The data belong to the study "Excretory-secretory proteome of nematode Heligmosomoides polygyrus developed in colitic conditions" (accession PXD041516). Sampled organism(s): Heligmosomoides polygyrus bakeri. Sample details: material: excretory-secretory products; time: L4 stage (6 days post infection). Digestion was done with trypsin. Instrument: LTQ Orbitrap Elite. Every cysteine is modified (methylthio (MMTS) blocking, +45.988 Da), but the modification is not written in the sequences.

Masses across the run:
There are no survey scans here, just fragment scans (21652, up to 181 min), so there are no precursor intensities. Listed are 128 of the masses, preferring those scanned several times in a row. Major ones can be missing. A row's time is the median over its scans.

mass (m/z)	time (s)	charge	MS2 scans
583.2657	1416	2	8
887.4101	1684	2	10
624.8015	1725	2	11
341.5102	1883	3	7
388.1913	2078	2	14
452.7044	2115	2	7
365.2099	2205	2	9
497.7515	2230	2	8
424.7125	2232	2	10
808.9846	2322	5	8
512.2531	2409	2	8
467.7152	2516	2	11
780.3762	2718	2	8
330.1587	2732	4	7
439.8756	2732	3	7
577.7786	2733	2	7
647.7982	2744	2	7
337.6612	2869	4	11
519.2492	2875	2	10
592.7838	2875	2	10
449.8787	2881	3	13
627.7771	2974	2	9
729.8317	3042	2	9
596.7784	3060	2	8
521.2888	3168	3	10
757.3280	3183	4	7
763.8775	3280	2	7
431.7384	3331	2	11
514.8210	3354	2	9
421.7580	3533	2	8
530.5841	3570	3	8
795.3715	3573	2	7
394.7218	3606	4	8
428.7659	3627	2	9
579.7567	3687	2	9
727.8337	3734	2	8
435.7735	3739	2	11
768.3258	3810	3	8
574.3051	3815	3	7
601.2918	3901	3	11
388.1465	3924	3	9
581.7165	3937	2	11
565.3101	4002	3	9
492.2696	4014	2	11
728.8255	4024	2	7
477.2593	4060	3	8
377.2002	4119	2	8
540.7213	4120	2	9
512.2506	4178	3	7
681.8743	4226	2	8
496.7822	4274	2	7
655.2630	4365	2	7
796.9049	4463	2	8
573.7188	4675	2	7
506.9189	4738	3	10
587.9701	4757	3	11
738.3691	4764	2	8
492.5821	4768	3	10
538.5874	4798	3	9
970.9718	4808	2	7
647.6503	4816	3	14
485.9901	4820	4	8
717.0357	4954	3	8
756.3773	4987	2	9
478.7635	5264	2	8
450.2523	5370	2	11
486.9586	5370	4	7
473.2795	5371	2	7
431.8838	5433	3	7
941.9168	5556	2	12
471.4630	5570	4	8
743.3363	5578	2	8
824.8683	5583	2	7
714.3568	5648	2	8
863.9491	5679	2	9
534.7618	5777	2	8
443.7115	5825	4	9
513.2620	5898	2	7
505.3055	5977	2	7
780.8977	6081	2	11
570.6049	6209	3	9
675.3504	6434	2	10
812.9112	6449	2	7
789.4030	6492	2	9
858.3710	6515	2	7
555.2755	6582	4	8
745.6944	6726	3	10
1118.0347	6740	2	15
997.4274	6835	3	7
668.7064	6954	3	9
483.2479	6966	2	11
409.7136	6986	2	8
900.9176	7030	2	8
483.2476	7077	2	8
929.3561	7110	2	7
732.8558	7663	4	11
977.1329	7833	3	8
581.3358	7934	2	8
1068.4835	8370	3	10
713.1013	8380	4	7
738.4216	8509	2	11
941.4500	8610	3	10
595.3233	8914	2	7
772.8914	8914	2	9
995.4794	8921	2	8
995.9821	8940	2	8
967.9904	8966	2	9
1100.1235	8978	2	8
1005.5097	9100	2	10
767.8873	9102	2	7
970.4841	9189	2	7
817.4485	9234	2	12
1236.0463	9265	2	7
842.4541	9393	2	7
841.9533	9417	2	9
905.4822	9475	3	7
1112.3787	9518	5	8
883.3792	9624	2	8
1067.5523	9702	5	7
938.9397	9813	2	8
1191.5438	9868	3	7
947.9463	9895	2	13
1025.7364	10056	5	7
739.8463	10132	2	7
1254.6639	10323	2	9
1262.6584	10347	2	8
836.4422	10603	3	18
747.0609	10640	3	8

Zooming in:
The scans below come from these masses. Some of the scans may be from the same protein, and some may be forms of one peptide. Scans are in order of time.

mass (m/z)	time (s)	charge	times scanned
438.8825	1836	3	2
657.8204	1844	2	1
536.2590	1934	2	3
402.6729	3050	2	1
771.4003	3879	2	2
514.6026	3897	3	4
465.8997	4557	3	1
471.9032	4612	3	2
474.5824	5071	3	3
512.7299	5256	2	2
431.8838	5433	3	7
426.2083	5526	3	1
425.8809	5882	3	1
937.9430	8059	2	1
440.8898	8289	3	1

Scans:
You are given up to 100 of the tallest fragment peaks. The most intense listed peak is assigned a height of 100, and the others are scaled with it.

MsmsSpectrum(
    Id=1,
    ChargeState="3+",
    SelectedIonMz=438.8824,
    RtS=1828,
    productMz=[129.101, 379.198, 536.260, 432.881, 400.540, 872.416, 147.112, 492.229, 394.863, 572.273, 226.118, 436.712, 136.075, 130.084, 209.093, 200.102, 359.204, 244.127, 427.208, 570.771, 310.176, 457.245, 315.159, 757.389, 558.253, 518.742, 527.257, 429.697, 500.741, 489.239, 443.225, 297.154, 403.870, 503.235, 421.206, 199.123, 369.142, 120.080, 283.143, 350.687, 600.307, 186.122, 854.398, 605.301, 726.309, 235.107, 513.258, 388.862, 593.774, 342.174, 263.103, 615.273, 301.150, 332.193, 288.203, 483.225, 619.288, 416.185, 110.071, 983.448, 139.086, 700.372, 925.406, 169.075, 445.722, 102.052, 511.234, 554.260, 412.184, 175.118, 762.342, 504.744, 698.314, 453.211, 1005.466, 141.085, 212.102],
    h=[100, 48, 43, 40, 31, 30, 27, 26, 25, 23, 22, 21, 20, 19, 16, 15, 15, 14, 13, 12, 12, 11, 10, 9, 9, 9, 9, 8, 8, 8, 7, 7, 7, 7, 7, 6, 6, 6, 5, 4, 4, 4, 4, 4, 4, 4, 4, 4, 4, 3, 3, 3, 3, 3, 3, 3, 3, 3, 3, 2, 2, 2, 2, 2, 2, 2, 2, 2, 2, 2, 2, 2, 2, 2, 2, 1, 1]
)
Fragment annotation:
imm. F: 120.080
y(1)-18: 129.101
imm. Y: 136.075
y(1): 147.112
int. GK: 186.122
int. AQ: 200.102
b(2)-18: 226.118
int. DF-28: 235.107
b(2): 244.127
int. DF: 263.103
b(3)-18: 297.154
int. N[Deamidated]GK: 301.150
y(2): 310.176
y(5)-17^2: 342.174
y(5)^2: 350.687
y(6)^2: 379.198
y(10)^3: 400.540
b(8)^2: 429.697
parent-18^3: 432.881
y(7)^2: 436.712
b(4): 443.225
y(3): 457.245
y(8)-17^2: 492.229
y(8)^2: 500.741
b(9)^2: 503.235
y(9)-18^2: 527.257
y(9)^2: 536.260
y(4)-18: 554.260
b(5): 558.253
y(4): 572.273
y(10)^2: 600.307
b(6): 615.273
y(5): 700.372
y(6): 757.389
y(7)-18: 854.398
y(7): 872.416
y(8)-17: 983.448
b(9): 1005.466
Suggested sequence: DKAQN[Deamidated]GKDFYK
Conf.: almost certain
Alternatives: -
Protein: GLOBIN domain-containing protein (HPBE_LOCUS208, A0A183F277)

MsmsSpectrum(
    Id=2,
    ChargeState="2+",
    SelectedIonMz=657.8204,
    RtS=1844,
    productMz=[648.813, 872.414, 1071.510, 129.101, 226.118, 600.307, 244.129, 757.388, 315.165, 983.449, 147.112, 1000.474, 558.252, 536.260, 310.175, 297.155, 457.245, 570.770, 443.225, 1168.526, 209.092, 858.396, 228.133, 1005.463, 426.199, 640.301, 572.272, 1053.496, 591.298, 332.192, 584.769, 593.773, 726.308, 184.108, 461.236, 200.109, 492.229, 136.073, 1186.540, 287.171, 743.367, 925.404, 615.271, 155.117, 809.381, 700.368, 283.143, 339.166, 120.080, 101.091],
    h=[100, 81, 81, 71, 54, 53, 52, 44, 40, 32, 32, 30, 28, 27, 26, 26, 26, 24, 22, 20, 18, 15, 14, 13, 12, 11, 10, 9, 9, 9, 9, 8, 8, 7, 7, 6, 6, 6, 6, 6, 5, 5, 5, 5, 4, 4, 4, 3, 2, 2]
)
The same neutral mass as scan 1, at another charge and at about the same time. The peaks in common include scan 1's y(2), y(3), y(4), y(5), y(6), y(7), y(9)^2 and y(10)^2.
Fragment annotation:
imm. F: 120.080
y(1)-18: 129.101
y(1): 147.112
b(2)-18: 226.118
b(2): 244.129
a(3): 287.171
b(3)-18: 297.155
y(2): 310.175
b(3): 315.165
b(4)-17: 426.199
b(4): 443.225
y(3): 457.245
y(8)-17^2: 492.229
y(9)^2: 536.260
b(5): 558.252
y(4): 572.272
b(10)^2: 584.769
y(10)-18^2: 591.298
y(10)^2: 600.307
b(6): 615.271
parent-18^2: 648.813
y(5): 700.368
b(7): 743.367
y(6): 757.388
b(8): 858.396
y(7): 872.414
y(8)-17: 983.449
y(8): 1000.474
b(9): 1005.463
y(9)-18: 1053.496
y(9): 1071.510
b(10): 1168.526
Suggested sequence: DKAQN[Deamidated]GKDFYK
Conf.: almost certain
Alternatives: -
Protein: GLOBIN domain-containing protein (HPBE_LOCUS208, A0A183F277)

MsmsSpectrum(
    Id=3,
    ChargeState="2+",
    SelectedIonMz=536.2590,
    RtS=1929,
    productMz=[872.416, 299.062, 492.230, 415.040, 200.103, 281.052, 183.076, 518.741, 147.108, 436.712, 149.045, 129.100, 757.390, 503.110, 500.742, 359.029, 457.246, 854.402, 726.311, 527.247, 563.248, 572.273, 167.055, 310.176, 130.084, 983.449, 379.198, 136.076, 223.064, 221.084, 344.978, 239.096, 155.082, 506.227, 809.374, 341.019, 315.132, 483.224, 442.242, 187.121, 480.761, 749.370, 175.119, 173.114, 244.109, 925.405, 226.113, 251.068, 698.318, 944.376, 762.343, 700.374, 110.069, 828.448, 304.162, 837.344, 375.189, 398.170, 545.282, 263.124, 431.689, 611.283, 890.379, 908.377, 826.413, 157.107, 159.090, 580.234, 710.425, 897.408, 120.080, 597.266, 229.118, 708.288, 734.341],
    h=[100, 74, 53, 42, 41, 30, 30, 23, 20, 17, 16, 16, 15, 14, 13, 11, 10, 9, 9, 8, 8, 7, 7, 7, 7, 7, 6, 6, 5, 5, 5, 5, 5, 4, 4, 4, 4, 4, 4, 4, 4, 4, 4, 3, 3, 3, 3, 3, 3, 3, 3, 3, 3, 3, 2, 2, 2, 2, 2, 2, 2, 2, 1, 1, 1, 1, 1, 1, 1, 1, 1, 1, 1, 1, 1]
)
Compared with scan 1, this peptide measures about 243.12 Da lighter. Shared peaks include scan 1's y(3), y(4), y(5), y(6), y(6)^2, y(7), y(7)^2 and y(8)^2. Shifted by that mass: that scan's b(4) to 200.103 (b(2) here), b(5) to 315.132 (b(3) here), b(9) to 762.343 (b(7) here).
Fragment annotation:
imm. F: 120.080
imm. Y: 136.076
b(2)-17: 183.076
b(2): 200.103
y(2): 310.176
b(3): 315.132
y(6)^2: 379.198
y(7)^2: 436.712
y(3): 457.246
b(5)-17: 483.224
y(8)-17^2: 492.230
y(8)^2: 500.742
y(4): 572.273
b(6)-18: 597.266
y(5): 700.374
y(6): 757.390
b(7): 762.343
y(7)-18: 854.402
y(7): 872.416
a(8): 897.408
b(8)-17: 908.377
b(8): 925.405
y(8)-17: 983.449
Suggested sequence: AQN[Deamidated]GKDFYK
Conf.: almost certain
Alternatives: -
Protein: GLOBIN domain-containing protein (HPBE_LOCUS208, A0A183F277)

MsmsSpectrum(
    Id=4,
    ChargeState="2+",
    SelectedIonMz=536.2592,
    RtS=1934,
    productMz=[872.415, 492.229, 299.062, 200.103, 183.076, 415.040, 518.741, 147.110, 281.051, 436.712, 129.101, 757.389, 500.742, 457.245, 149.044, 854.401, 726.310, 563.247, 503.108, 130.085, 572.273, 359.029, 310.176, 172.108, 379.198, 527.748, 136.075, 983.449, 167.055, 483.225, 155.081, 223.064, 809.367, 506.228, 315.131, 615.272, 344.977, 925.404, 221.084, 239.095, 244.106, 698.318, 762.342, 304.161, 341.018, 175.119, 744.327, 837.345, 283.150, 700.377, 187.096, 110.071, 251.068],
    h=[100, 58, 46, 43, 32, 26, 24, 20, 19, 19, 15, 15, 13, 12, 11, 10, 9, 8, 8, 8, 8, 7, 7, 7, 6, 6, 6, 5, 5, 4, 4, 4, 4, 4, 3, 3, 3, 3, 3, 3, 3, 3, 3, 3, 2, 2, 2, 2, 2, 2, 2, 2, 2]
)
Same precursor as scan 3 and at about the same time. Recurring here: that scan's y(2), y(3), y(4), y(6), y(6)^2, y(7), y(7)^2 and y(8)^2.
Fragment annotation:
y(1)-18: 129.101
y(1)-17: 130.085
imm. Y: 136.075
a(2): 172.108
b(2)-17: 183.076
b(2): 200.103
y(2): 310.176
b(3): 315.131
y(6)^2: 379.198
y(7)^2: 436.712
y(3): 457.245
b(5)-17: 483.225
y(8)-17^2: 492.229
y(8)^2: 500.742
parent-17^2: 527.748
y(4): 572.273
b(6): 615.272
b(7)-18: 744.327
y(6): 757.389
b(7): 762.342
y(7)-18: 854.401
y(7): 872.415
b(8): 925.404
y(8)-17: 983.449
Suggested sequence: AQN[Deamidated]GKDFYK
Conf.: almost certain
Alternatives: -
Protein: GLOBIN domain-containing protein (HPBE_LOCUS208, A0A183F277)

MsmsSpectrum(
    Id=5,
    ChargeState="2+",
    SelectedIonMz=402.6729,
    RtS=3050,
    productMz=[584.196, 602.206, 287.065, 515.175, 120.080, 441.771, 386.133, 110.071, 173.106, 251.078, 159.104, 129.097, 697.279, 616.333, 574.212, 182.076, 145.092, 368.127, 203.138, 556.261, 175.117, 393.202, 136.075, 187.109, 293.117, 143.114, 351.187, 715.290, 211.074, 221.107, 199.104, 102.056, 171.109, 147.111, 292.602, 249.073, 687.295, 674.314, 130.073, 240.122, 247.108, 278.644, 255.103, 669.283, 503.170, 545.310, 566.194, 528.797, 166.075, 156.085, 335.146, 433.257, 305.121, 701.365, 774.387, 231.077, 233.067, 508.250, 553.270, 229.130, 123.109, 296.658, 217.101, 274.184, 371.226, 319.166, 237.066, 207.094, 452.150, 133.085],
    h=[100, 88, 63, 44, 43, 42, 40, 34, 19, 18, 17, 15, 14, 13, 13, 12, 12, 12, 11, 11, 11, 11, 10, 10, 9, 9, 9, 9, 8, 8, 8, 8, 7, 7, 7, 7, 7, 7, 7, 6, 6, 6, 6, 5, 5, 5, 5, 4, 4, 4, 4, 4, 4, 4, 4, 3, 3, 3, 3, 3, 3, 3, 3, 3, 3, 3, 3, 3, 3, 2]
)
Fragment annotation:
imm. E: 102.056
imm. H: 110.071
y(2): 203.138
int. CV: 249.073
b(2): 287.065
b(5)-18^2: 292.602
b(3)-18: 368.127
b(3): 386.133
b(4): 515.175
a(5): 574.212
b(5)-18: 584.196
b(5): 602.206
a(6): 687.295
b(6)-18: 697.279
b(6): 715.290
Suggested sequence: HCVESLA
Conf.: highly likely
Alternatives: -
Protein: GLOBIN domain-containing protein (HPBE_LOCUS208, A0A183F277)

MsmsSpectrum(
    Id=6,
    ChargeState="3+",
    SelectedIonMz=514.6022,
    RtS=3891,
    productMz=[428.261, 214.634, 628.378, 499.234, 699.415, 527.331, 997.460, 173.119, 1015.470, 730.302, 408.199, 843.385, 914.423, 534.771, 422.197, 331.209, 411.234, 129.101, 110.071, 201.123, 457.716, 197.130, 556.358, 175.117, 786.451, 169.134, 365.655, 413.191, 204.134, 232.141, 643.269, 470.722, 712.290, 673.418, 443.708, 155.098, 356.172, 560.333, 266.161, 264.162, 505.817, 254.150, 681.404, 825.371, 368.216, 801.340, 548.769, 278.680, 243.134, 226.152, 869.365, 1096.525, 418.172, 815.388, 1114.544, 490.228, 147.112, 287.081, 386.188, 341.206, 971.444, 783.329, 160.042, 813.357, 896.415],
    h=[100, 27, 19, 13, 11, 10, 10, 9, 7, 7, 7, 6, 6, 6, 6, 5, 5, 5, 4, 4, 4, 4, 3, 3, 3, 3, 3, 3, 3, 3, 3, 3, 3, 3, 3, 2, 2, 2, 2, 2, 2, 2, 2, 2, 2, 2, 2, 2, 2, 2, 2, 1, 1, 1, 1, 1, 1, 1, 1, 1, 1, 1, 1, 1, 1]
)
Fragment annotation:
imm. H: 110.071
int. VP-28: 169.134
y(1): 175.117
int. VP: 197.130
int. SL: 201.123
y(4)^2: 214.634
y(2): 232.141
int. PVG: 254.150
b(2): 266.161
y(3): 331.209
y(7)-18^2: 341.206
b(6)^2: 365.655
y(4)-17: 411.234
b(7)-18^2: 413.191
b(7)^2: 422.197
y(4): 428.261
b(8)^2: 457.716
b(9)-18^2: 499.234
y(5): 527.331
b(10)-18^2: 548.769
y(6): 628.378
b(5): 643.269
y(7)-18: 681.404
y(7): 699.415
b(6)-18: 712.290
b(6): 730.302
a(7): 815.388
b(7)-18: 825.371
b(7): 843.385
b(8)-18: 896.415
b(8): 914.423
b(9)-18: 997.460
b(9): 1015.470
b(10)-18: 1096.525
b(10): 1114.544
Suggested sequence: KHCVESLATVPVGR
Conf.: almost certain
Alternatives: -
Protein: GLOBIN domain-containing protein (HPBE_LOCUS208, A0A183F277)

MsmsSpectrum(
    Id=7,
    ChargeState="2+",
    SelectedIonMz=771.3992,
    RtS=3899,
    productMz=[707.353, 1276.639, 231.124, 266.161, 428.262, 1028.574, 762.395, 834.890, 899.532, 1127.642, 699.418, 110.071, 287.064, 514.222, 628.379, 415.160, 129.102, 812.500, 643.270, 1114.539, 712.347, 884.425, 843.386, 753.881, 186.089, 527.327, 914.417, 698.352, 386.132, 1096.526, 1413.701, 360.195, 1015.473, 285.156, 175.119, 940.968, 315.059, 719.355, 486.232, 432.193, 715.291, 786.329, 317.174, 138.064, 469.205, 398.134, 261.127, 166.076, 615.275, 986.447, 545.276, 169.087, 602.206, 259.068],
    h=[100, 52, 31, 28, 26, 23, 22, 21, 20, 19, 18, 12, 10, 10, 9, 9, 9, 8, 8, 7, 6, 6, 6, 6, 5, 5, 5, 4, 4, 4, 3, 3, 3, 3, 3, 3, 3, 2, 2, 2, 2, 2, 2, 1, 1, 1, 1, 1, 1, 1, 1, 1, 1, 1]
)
Same neutral mass as scan 6, at another charge and at about the same time. Recurring here: scan 6's b(8), b(9), b(10), y(1), y(4), y(5), y(6) and y(7).
Fragment annotation:
imm. H: 110.071
y(1): 175.119
int. HC-28: 259.068
b(2): 266.161
int. HC: 287.064
int. HCV: 386.132
b(3)-17: 398.134
b(3): 415.160
y(4): 428.262
a(4): 486.232
b(4): 514.222
y(5): 527.327
a(5): 615.275
y(6): 628.379
b(5): 643.270
y(13)-18^2: 698.352
y(7): 699.418
y(13)^2: 707.353
parent-18^2: 762.395
y(8): 812.500
b(7): 843.386
y(9): 899.532
b(8): 914.417
b(9): 1015.473
y(10): 1028.574
b(10)-18: 1096.526
b(10): 1114.539
y(11): 1127.642
y(12): 1276.639
y(13): 1413.701
Suggested sequence: KHCVESLATVPVGR
Conf.: almost certain
Alternatives: -
Protein: GLOBIN domain-containing protein (HPBE_LOCUS208, A0A183F277)

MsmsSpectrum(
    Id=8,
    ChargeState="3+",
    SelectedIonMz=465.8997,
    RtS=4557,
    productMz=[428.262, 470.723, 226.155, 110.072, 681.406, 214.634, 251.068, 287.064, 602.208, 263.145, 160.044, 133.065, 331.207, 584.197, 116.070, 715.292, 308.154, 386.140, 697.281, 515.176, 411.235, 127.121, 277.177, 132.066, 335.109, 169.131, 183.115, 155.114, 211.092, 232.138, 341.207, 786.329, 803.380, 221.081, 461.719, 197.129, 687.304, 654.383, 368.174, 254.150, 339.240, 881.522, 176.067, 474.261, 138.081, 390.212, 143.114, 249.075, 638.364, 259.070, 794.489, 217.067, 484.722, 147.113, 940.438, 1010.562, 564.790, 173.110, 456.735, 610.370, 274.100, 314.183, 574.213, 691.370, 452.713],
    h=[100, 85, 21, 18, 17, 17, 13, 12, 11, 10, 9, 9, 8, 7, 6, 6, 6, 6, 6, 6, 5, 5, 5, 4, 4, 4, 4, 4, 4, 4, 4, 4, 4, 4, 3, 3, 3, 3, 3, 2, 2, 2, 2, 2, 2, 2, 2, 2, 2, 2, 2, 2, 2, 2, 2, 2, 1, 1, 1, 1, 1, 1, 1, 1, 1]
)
Against scan 6, this peptide measures about 146.11 Da lighter. Shared peaks include scan 6's y(2), y(3), y(4) and y(4)^2.
Fragment annotation:
imm. H: 110.072
int. T[Dehydrated]V: 183.115
int. VP: 197.129
y(4)^2: 214.634
y(2): 232.138
int. CV: 249.075
int. AT[Dehydrated]V: 254.150
a(2): 259.070
b(2): 287.064
y(3)-17: 314.183
y(3): 331.207
y(7)^2: 341.207
y(4)-17: 411.235
y(4): 428.262
b(9)^2: 484.722
b(4): 515.176
a(5): 574.213
b(5)-18: 584.197
b(5): 602.208
y(6): 610.370
y(7): 681.406
b(6)-18: 697.281
b(6): 715.292
b(7): 786.329
y(8): 794.489
y(9): 881.522
y(10): 1010.562
Suggested sequence: HCVESLAT[Dehydrated]VPVGR
Conf.: highly likely
Alternatives: -
Protein: GLOBIN domain-containing protein (HPBE_LOCUS208, A0A183F277)

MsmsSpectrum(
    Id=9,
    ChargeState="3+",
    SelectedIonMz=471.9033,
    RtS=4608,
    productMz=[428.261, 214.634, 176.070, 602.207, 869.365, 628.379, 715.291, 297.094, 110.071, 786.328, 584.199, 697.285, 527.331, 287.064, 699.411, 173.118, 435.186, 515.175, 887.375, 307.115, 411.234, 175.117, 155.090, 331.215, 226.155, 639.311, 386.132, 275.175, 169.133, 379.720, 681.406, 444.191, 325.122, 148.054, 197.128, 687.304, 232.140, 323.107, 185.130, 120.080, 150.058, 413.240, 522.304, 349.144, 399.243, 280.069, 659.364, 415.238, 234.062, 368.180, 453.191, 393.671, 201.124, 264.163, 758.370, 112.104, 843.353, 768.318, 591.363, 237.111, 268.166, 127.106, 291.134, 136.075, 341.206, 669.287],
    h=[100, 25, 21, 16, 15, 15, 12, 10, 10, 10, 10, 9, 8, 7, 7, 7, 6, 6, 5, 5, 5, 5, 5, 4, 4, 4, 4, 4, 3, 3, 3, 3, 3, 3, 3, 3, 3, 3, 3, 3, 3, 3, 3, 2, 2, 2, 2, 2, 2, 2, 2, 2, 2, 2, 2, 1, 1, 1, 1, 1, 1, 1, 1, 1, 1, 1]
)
Compared with scan 8, this peptide measures about 18.01 Da heavier. Shared peaks include that scan's b(2), b(4), b(5), b(6), b(7), y(2), y(4) and y(4)^2. Shifted by that mass: scan 8's y(6) to 628.379, y(7) to 699.411.
Fragment annotation:
imm. H: 110.071
int. VP-28: 169.133
y(1): 175.117
int. LA: 185.130
int. VP: 197.128
int. SL: 201.124
y(4)^2: 214.634
y(2): 232.140
b(2): 287.064
y(7)-18^2: 341.206
b(6)-18^2: 349.144
b(3): 386.132
b(7)^2: 393.671
y(4)-17: 411.234
y(4): 428.261
b(8)-18^2: 435.186
b(8)^2: 444.191
b(4): 515.175
y(5): 527.331
b(5)-18: 584.199
b(5): 602.207
y(6): 628.379
y(7)-18: 681.406
b(6)-18: 697.285
y(7): 699.411
b(6): 715.291
b(7)-18: 768.318
b(7): 786.328
b(8)-18: 869.365
b(8): 887.375
Suggested sequence: HCVESLATVPVGR
Conf.: almost certain
Alternatives: -
Protein: GLOBIN domain-containing protein (HPBE_LOCUS208, A0A183F277)

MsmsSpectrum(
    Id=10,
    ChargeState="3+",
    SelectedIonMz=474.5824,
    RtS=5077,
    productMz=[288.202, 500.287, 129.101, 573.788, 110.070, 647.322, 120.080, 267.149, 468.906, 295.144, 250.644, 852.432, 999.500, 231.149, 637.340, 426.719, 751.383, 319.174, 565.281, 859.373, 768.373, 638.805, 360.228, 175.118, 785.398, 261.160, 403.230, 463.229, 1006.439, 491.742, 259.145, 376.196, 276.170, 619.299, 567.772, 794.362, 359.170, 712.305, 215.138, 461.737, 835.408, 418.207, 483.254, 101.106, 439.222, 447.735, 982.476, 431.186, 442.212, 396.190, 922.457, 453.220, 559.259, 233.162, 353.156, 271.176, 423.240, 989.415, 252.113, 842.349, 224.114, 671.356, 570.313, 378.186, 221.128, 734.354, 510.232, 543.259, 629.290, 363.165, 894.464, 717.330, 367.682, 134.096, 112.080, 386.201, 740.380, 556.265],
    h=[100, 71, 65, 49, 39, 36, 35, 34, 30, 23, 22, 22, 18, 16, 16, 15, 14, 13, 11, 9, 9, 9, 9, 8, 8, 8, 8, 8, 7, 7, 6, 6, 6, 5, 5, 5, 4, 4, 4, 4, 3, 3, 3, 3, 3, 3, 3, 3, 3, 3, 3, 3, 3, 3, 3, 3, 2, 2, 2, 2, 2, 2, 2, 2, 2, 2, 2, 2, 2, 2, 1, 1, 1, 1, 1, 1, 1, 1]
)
Fragment annotation:
a(1): 101.106
imm. H: 110.070
imm. F: 120.080
y(1): 175.118
y(4)^2: 250.644
b(2)-17: 259.145
int. FF-28: 267.149
y(2)-17: 271.176
b(2): 276.170
y(2): 288.202
int. FF: 295.144
y(5)^2: 319.174
int. TNH: 353.156
int. FTN: 363.165
y(6)-17^2: 367.682
y(6)^2: 376.196
y(3)-17: 386.201
int. FFT: 396.190
y(3): 403.230
y(7)-17^2: 418.207
b(3): 423.240
y(7)^2: 426.719
int. FFF: 442.212
b(7)-17^2: 453.220
b(7)^2: 461.737
int. HPDL: 463.229
parent-17^3: 468.906
y(4)-17: 483.254
y(8)-17^2: 491.742
y(4): 500.287
int. FFTN: 510.232
int. FFFT: 543.259
b(9)-17^2: 559.259
b(9)^2: 567.772
b(4): 570.313
y(9)^2: 573.788
y(5): 637.340
y(10)-17^2: 638.805
y(10)^2: 647.322
b(5): 671.356
y(6)-17: 734.354
y(6): 751.383
b(6)-17: 768.373
b(6): 785.398
y(7)-17: 835.408
y(7): 852.432
a(7): 894.464
b(7): 922.457
y(8)-17: 982.476
y(8): 999.500
Suggested sequence: KFFFTNHPDLR
Conf.: almost certain
Alternatives: -
Protein: GLOBIN domain-containing protein (HPBE_LOCUS208, A0A183F277)

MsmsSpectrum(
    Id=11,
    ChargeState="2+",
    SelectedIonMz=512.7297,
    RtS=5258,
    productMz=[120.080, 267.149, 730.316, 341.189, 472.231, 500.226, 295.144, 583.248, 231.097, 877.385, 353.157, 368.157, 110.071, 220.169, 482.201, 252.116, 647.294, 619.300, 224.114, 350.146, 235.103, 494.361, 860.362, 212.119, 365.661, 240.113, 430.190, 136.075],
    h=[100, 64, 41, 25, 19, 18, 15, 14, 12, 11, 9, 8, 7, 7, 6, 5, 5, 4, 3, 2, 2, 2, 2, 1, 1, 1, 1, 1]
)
Fragment annotation:
imm. H: 110.071
imm. F: 120.080
y(2): 231.097
a(2): 267.149
b(2): 295.144
y(3)-18: 350.146
int. TNH: 353.157
y(6)^2: 365.661
y(3): 368.157
y(7)-18^2: 430.190
y(4): 482.201
int. FTNH: 500.226
y(5): 583.248
y(6): 730.316
y(7)-17: 860.362
y(7): 877.385
Suggested sequence: FFFTNHPD
Conf.: almost certain
Alternatives: -
Protein: GLOBIN domain-containing protein (HPBE_LOCUS208, A0A183F277)

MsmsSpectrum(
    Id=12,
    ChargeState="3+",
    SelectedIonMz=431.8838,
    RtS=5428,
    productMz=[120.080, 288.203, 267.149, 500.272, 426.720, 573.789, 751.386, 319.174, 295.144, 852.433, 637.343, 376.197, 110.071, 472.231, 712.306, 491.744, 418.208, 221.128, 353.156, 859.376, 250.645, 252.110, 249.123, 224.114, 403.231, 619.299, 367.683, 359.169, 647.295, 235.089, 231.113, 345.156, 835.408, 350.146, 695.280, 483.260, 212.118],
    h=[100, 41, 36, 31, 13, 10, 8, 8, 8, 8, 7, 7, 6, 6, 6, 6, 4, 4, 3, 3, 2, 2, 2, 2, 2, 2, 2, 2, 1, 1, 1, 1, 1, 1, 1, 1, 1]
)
Against scan 10, this peptide measures about 128.10 Da lighter. Shared peaks include scan 10's y(4)^2, y(5), y(5)^2, y(6), y(6)^2, y(7), y(7)^2 and y(9)^2. Moved by the same mass: scan 10's b(3) to 295.144 (b(2) here).
Fragment annotation:
imm. H: 110.071
imm. F: 120.080
int. FT-28: 221.128
int. NH-28: 224.114
int. FT-18: 231.113
int. FT: 249.123
y(4)^2: 250.645
int. NH: 252.110
a(2): 267.149
y(2): 288.203
b(2): 295.144
y(5)^2: 319.174
int. HPD: 350.146
int. TNH: 353.156
y(6)-17^2: 367.683
y(6)^2: 376.197
y(3): 403.231
y(7)-17^2: 418.208
y(7)^2: 426.720
y(4)-17: 483.260
y(8)-17^2: 491.744
y(9)^2: 573.789
y(5): 637.343
y(6): 751.386
y(7)-17: 835.408
y(7): 852.433
Suggested sequence: FFFTNHPDLR
Conf.: almost certain
Alternatives: -
Protein: GLOBIN domain-containing protein (HPBE_LOCUS208, A0A183F277)

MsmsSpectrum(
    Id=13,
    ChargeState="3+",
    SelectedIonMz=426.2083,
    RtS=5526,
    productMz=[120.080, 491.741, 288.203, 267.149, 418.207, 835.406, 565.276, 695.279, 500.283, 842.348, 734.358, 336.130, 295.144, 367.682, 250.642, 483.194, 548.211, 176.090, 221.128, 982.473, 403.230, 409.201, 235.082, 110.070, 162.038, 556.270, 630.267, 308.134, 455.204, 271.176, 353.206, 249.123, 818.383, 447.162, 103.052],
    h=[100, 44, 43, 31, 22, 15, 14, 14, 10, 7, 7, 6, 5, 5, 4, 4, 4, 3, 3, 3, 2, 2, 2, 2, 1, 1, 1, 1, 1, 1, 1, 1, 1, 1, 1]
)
Compared with scan 12, this peptide measures about 17.03 Da lighter. Shared peaks include scan 12's b(2), y(2), y(3) and y(4)^2. Shifted by that mass, divided by the ion's charge: scan 12's y(6) to 734.358, y(6)^2 to 367.682, y(7) to 835.406, y(7)^2 to 418.207, y(9)^2 to 565.276.
Fragment annotation:
imm. H: 110.070
imm. F: 120.080
int. FT-28: 221.128
int. N[Ammonia-loss]H: 235.082
int. FT: 249.123
y(4)^2: 250.642
a(2): 267.149
y(2)-17: 271.176
y(2): 288.203
b(2): 295.144
int. TN[Ammonia-loss]H: 336.130
y(6)^2: 367.682
y(3): 403.230
y(7)-18^2: 409.201
y(7)^2: 418.207
int. N[Ammonia-loss]HPD: 447.162
y(8)^2: 491.741
y(4): 500.283
y(9)-18^2: 556.270
y(9)^2: 565.276
y(6): 734.358
y(7)-17: 818.383
y(7): 835.406
y(8): 982.473
Suggested sequence: FFFTN[Ammonia-loss]HPDLR
Conf.: more likely than not
Alternatives: -
Protein: GLOBIN domain-containing protein (HPBE_LOCUS208, A0A183F277), if the peptide is right

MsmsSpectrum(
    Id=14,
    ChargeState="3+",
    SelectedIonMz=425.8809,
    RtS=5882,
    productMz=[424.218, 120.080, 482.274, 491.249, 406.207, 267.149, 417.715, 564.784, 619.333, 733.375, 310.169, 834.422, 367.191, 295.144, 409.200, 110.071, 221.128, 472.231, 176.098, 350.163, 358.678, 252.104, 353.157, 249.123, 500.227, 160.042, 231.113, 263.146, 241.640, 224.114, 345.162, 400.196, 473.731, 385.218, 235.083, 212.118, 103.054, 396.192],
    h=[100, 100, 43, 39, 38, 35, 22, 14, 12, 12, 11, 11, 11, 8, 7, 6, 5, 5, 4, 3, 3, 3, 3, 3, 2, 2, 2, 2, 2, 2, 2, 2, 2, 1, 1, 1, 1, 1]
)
Relative to scan 12, the neutral mass is about 18.01 Da lighter. The peaks in common include that scan's b(2). Shifted by that mass, divided by the ion's charge: scan 12's y(3) to 385.218, y(4)^2 to 241.640, y(5) to 619.333, y(5)^2 to 310.169, y(6) to 733.375.
Fragment annotation:
imm. H: 110.071
imm. F: 120.080
int. FT-28: 221.128
int. FT-18: 231.113
y(4)^2: 241.640
int. FT: 249.123
a(2): 267.149
b(2): 295.144
y(5)^2: 310.169
int. TNH: 353.157
y(6)-17^2: 358.678
y(6)^2: 367.191
y(3): 385.218
int. FFT: 396.192
y(7)-17^2: 409.200
y(7)^2: 417.715
y(4): 482.274
y(8)^2: 491.249
int. FTNH: 500.227
y(9)^2: 564.784
y(5): 619.333
y(6): 733.375
y(7): 834.422
Suggested sequence: FFFTNHPD[Dehydrated]LR
Conf.: highly likely
Alternatives: -
Protein: GLOBIN domain-containing protein (HPBE_LOCUS208, A0A183F277)

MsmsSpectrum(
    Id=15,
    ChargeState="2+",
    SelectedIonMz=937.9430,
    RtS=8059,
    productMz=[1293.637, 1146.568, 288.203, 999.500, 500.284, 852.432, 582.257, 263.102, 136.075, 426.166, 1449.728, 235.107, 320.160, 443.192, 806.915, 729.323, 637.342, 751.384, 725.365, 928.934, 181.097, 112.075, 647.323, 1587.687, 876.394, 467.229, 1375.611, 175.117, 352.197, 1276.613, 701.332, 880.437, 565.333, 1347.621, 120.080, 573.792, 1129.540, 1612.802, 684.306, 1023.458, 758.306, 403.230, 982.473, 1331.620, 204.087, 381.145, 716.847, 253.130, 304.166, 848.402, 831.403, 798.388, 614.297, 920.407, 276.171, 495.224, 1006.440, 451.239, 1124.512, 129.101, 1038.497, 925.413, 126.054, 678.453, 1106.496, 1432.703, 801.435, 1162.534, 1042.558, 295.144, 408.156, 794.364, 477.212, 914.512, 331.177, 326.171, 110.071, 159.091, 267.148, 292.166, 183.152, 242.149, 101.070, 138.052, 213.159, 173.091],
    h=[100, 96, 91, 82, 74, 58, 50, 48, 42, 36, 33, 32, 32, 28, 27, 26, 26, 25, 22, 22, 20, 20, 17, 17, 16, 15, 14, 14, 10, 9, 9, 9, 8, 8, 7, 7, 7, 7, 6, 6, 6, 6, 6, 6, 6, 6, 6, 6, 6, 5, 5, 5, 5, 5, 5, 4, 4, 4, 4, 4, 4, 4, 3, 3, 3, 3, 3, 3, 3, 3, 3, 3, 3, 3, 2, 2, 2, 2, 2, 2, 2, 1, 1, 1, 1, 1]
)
Against scan 10, the neutral mass is about 453.15 Da heavier. Recurring here: that scan's y(3), y(4), y(5), y(6), y(7), y(8), y(9)^2 and y(10)^2. Shifted by that mass: scan 10's b(2) to 729.323 (b(5) here), b(3) to 876.394 (b(6) here), b(4) to 1023.458 (b(7) here), b(5) to 1124.512 (b(8) here), b(7) to 1375.611 (b(10) here).
Fragment annotation:
imm. H: 110.071
imm. F: 120.080
imm. Y: 136.075
y(1): 175.117
a(2): 235.107
b(2): 263.102
int. FF-28: 267.148
int. K[Formyl]F-28: 276.171
y(2): 288.203
int. YK[Formyl]-28: 292.166
int. FF: 295.144
int. K[Formyl]F: 304.166
int. YK[Formyl]: 320.160
int. PDL: 326.171
y(3): 403.230
b(3)-18: 408.156
b(3): 426.166
int. FYK[Formyl]: 467.229
y(4): 500.284
y(9)^2: 573.792
b(4): 582.257
int. FYK[Formyl]F: 614.297
y(5): 637.342
y(10)^2: 647.323
a(5): 701.332
y(11)-17^2: 716.847
y(11)^2: 725.365
b(5): 729.323
y(6): 751.384
y(12)-17^2: 798.388
a(6): 848.402
y(7): 852.432
b(6): 876.394
y(13)^2: 880.437
parent-18^2: 928.934
y(8)-17: 982.473
y(8): 999.500
b(7)-17: 1006.440
b(7): 1023.458
b(8)-18: 1106.496
b(8): 1124.512
y(9)-17: 1129.540
y(9): 1146.568
y(10)-17: 1276.613
y(10): 1293.637
a(10): 1347.621
b(10): 1375.611
y(11)-17: 1432.703
y(11): 1449.728
b(12): 1587.687
y(12): 1612.802
Suggested sequence: DFYK[Formyl]FFFTNHPDLR
Conf.: highly likely
Alternatives: -
Protein: GLOBIN domain-containing protein (HPBE_LOCUS208, A0A183F277)

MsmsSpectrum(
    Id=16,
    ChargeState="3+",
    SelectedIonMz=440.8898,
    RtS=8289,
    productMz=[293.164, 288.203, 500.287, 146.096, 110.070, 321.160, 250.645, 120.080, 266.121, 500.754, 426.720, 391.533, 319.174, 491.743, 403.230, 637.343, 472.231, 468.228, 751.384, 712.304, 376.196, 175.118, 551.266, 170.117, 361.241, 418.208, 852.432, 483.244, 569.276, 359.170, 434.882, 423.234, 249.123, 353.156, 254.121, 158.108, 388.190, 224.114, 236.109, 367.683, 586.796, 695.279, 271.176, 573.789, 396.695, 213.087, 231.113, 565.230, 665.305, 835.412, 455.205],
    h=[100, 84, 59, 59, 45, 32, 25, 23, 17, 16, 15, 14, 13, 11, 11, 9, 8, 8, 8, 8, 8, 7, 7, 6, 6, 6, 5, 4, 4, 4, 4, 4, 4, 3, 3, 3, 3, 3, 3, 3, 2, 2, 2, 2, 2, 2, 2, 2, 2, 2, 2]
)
Fragment annotation:
imm. H: 110.070
imm. F: 120.080
y(1): 175.118
int. PD: 213.087
y(4)^2: 250.645
y(2)-17: 271.176
y(2): 288.203
y(5)^2: 319.174
y(3): 403.230
y(4): 500.287
y(5): 637.343
Suggested sequence: YFFSHHPDLR via the M+2 peak
Conf.: highly likely
Alternatives: -
Protein: a variant or close relative of GLOBIN domain-containing protein (HPBE_LOCUS208, A0A183F277)

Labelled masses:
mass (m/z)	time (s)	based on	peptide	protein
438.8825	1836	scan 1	DKAQN[Deamidated]GKDFYK	GLOBIN domain-containing protein (A0A183F277)
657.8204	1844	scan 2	DKAQN[Deamidated]GKDFYK	GLOBIN domain-containing protein (A0A183F277)
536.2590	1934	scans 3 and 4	AQN[Deamidated]GKDFYK	GLOBIN domain-containing protein (A0A183F277)
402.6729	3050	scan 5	HCVESLA	GLOBIN domain-containing protein (A0A183F277)
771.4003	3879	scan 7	KHCVESLATVPVGR	GLOBIN domain-containing protein (A0A183F277)
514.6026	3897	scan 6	KHCVESLATVPVGR	GLOBIN domain-containing protein (A0A183F277)
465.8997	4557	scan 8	HCVESLAT[Dehydrated]VPVGR	GLOBIN domain-containing protein (A0A183F277)
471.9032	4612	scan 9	HCVESLATVPVGR	GLOBIN domain-containing protein (A0A183F277)
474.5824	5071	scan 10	KFFFTNHPDLR	GLOBIN domain-containing protein (A0A183F277)
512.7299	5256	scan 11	FFFTNHPD	GLOBIN domain-containing protein (A0A183F277)
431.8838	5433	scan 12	FFFTNHPDLR	GLOBIN domain-containing protein (A0A183F277)
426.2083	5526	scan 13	FFFTN[Ammonia-loss]HPDLR (uncertain)	GLOBIN domain-containing protein (A0A183F277), if the peptide is right
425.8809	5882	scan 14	FFFTNHPD[Dehydrated]LR	GLOBIN domain-containing protein (A0A183F277)
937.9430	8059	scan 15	DFYK[Formyl]FFFTNHPDLR	GLOBIN domain-containing protein (A0A183F277)
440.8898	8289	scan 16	YFFSHHPDLR via the M+2 peak	a variant or close relative of GLOBIN domain-containing protein (A0A183F277)

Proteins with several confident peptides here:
- Scans 1, 2, 3, 4, 5, 6, 7, 8, 9, 10, 11, 12, 14, 15 and 16: 10 peptides of GLOBIN domain-containing protein (HPBE_LOCUS208, A0A183F277) or of its close relatives. Scan 13 may belong here too.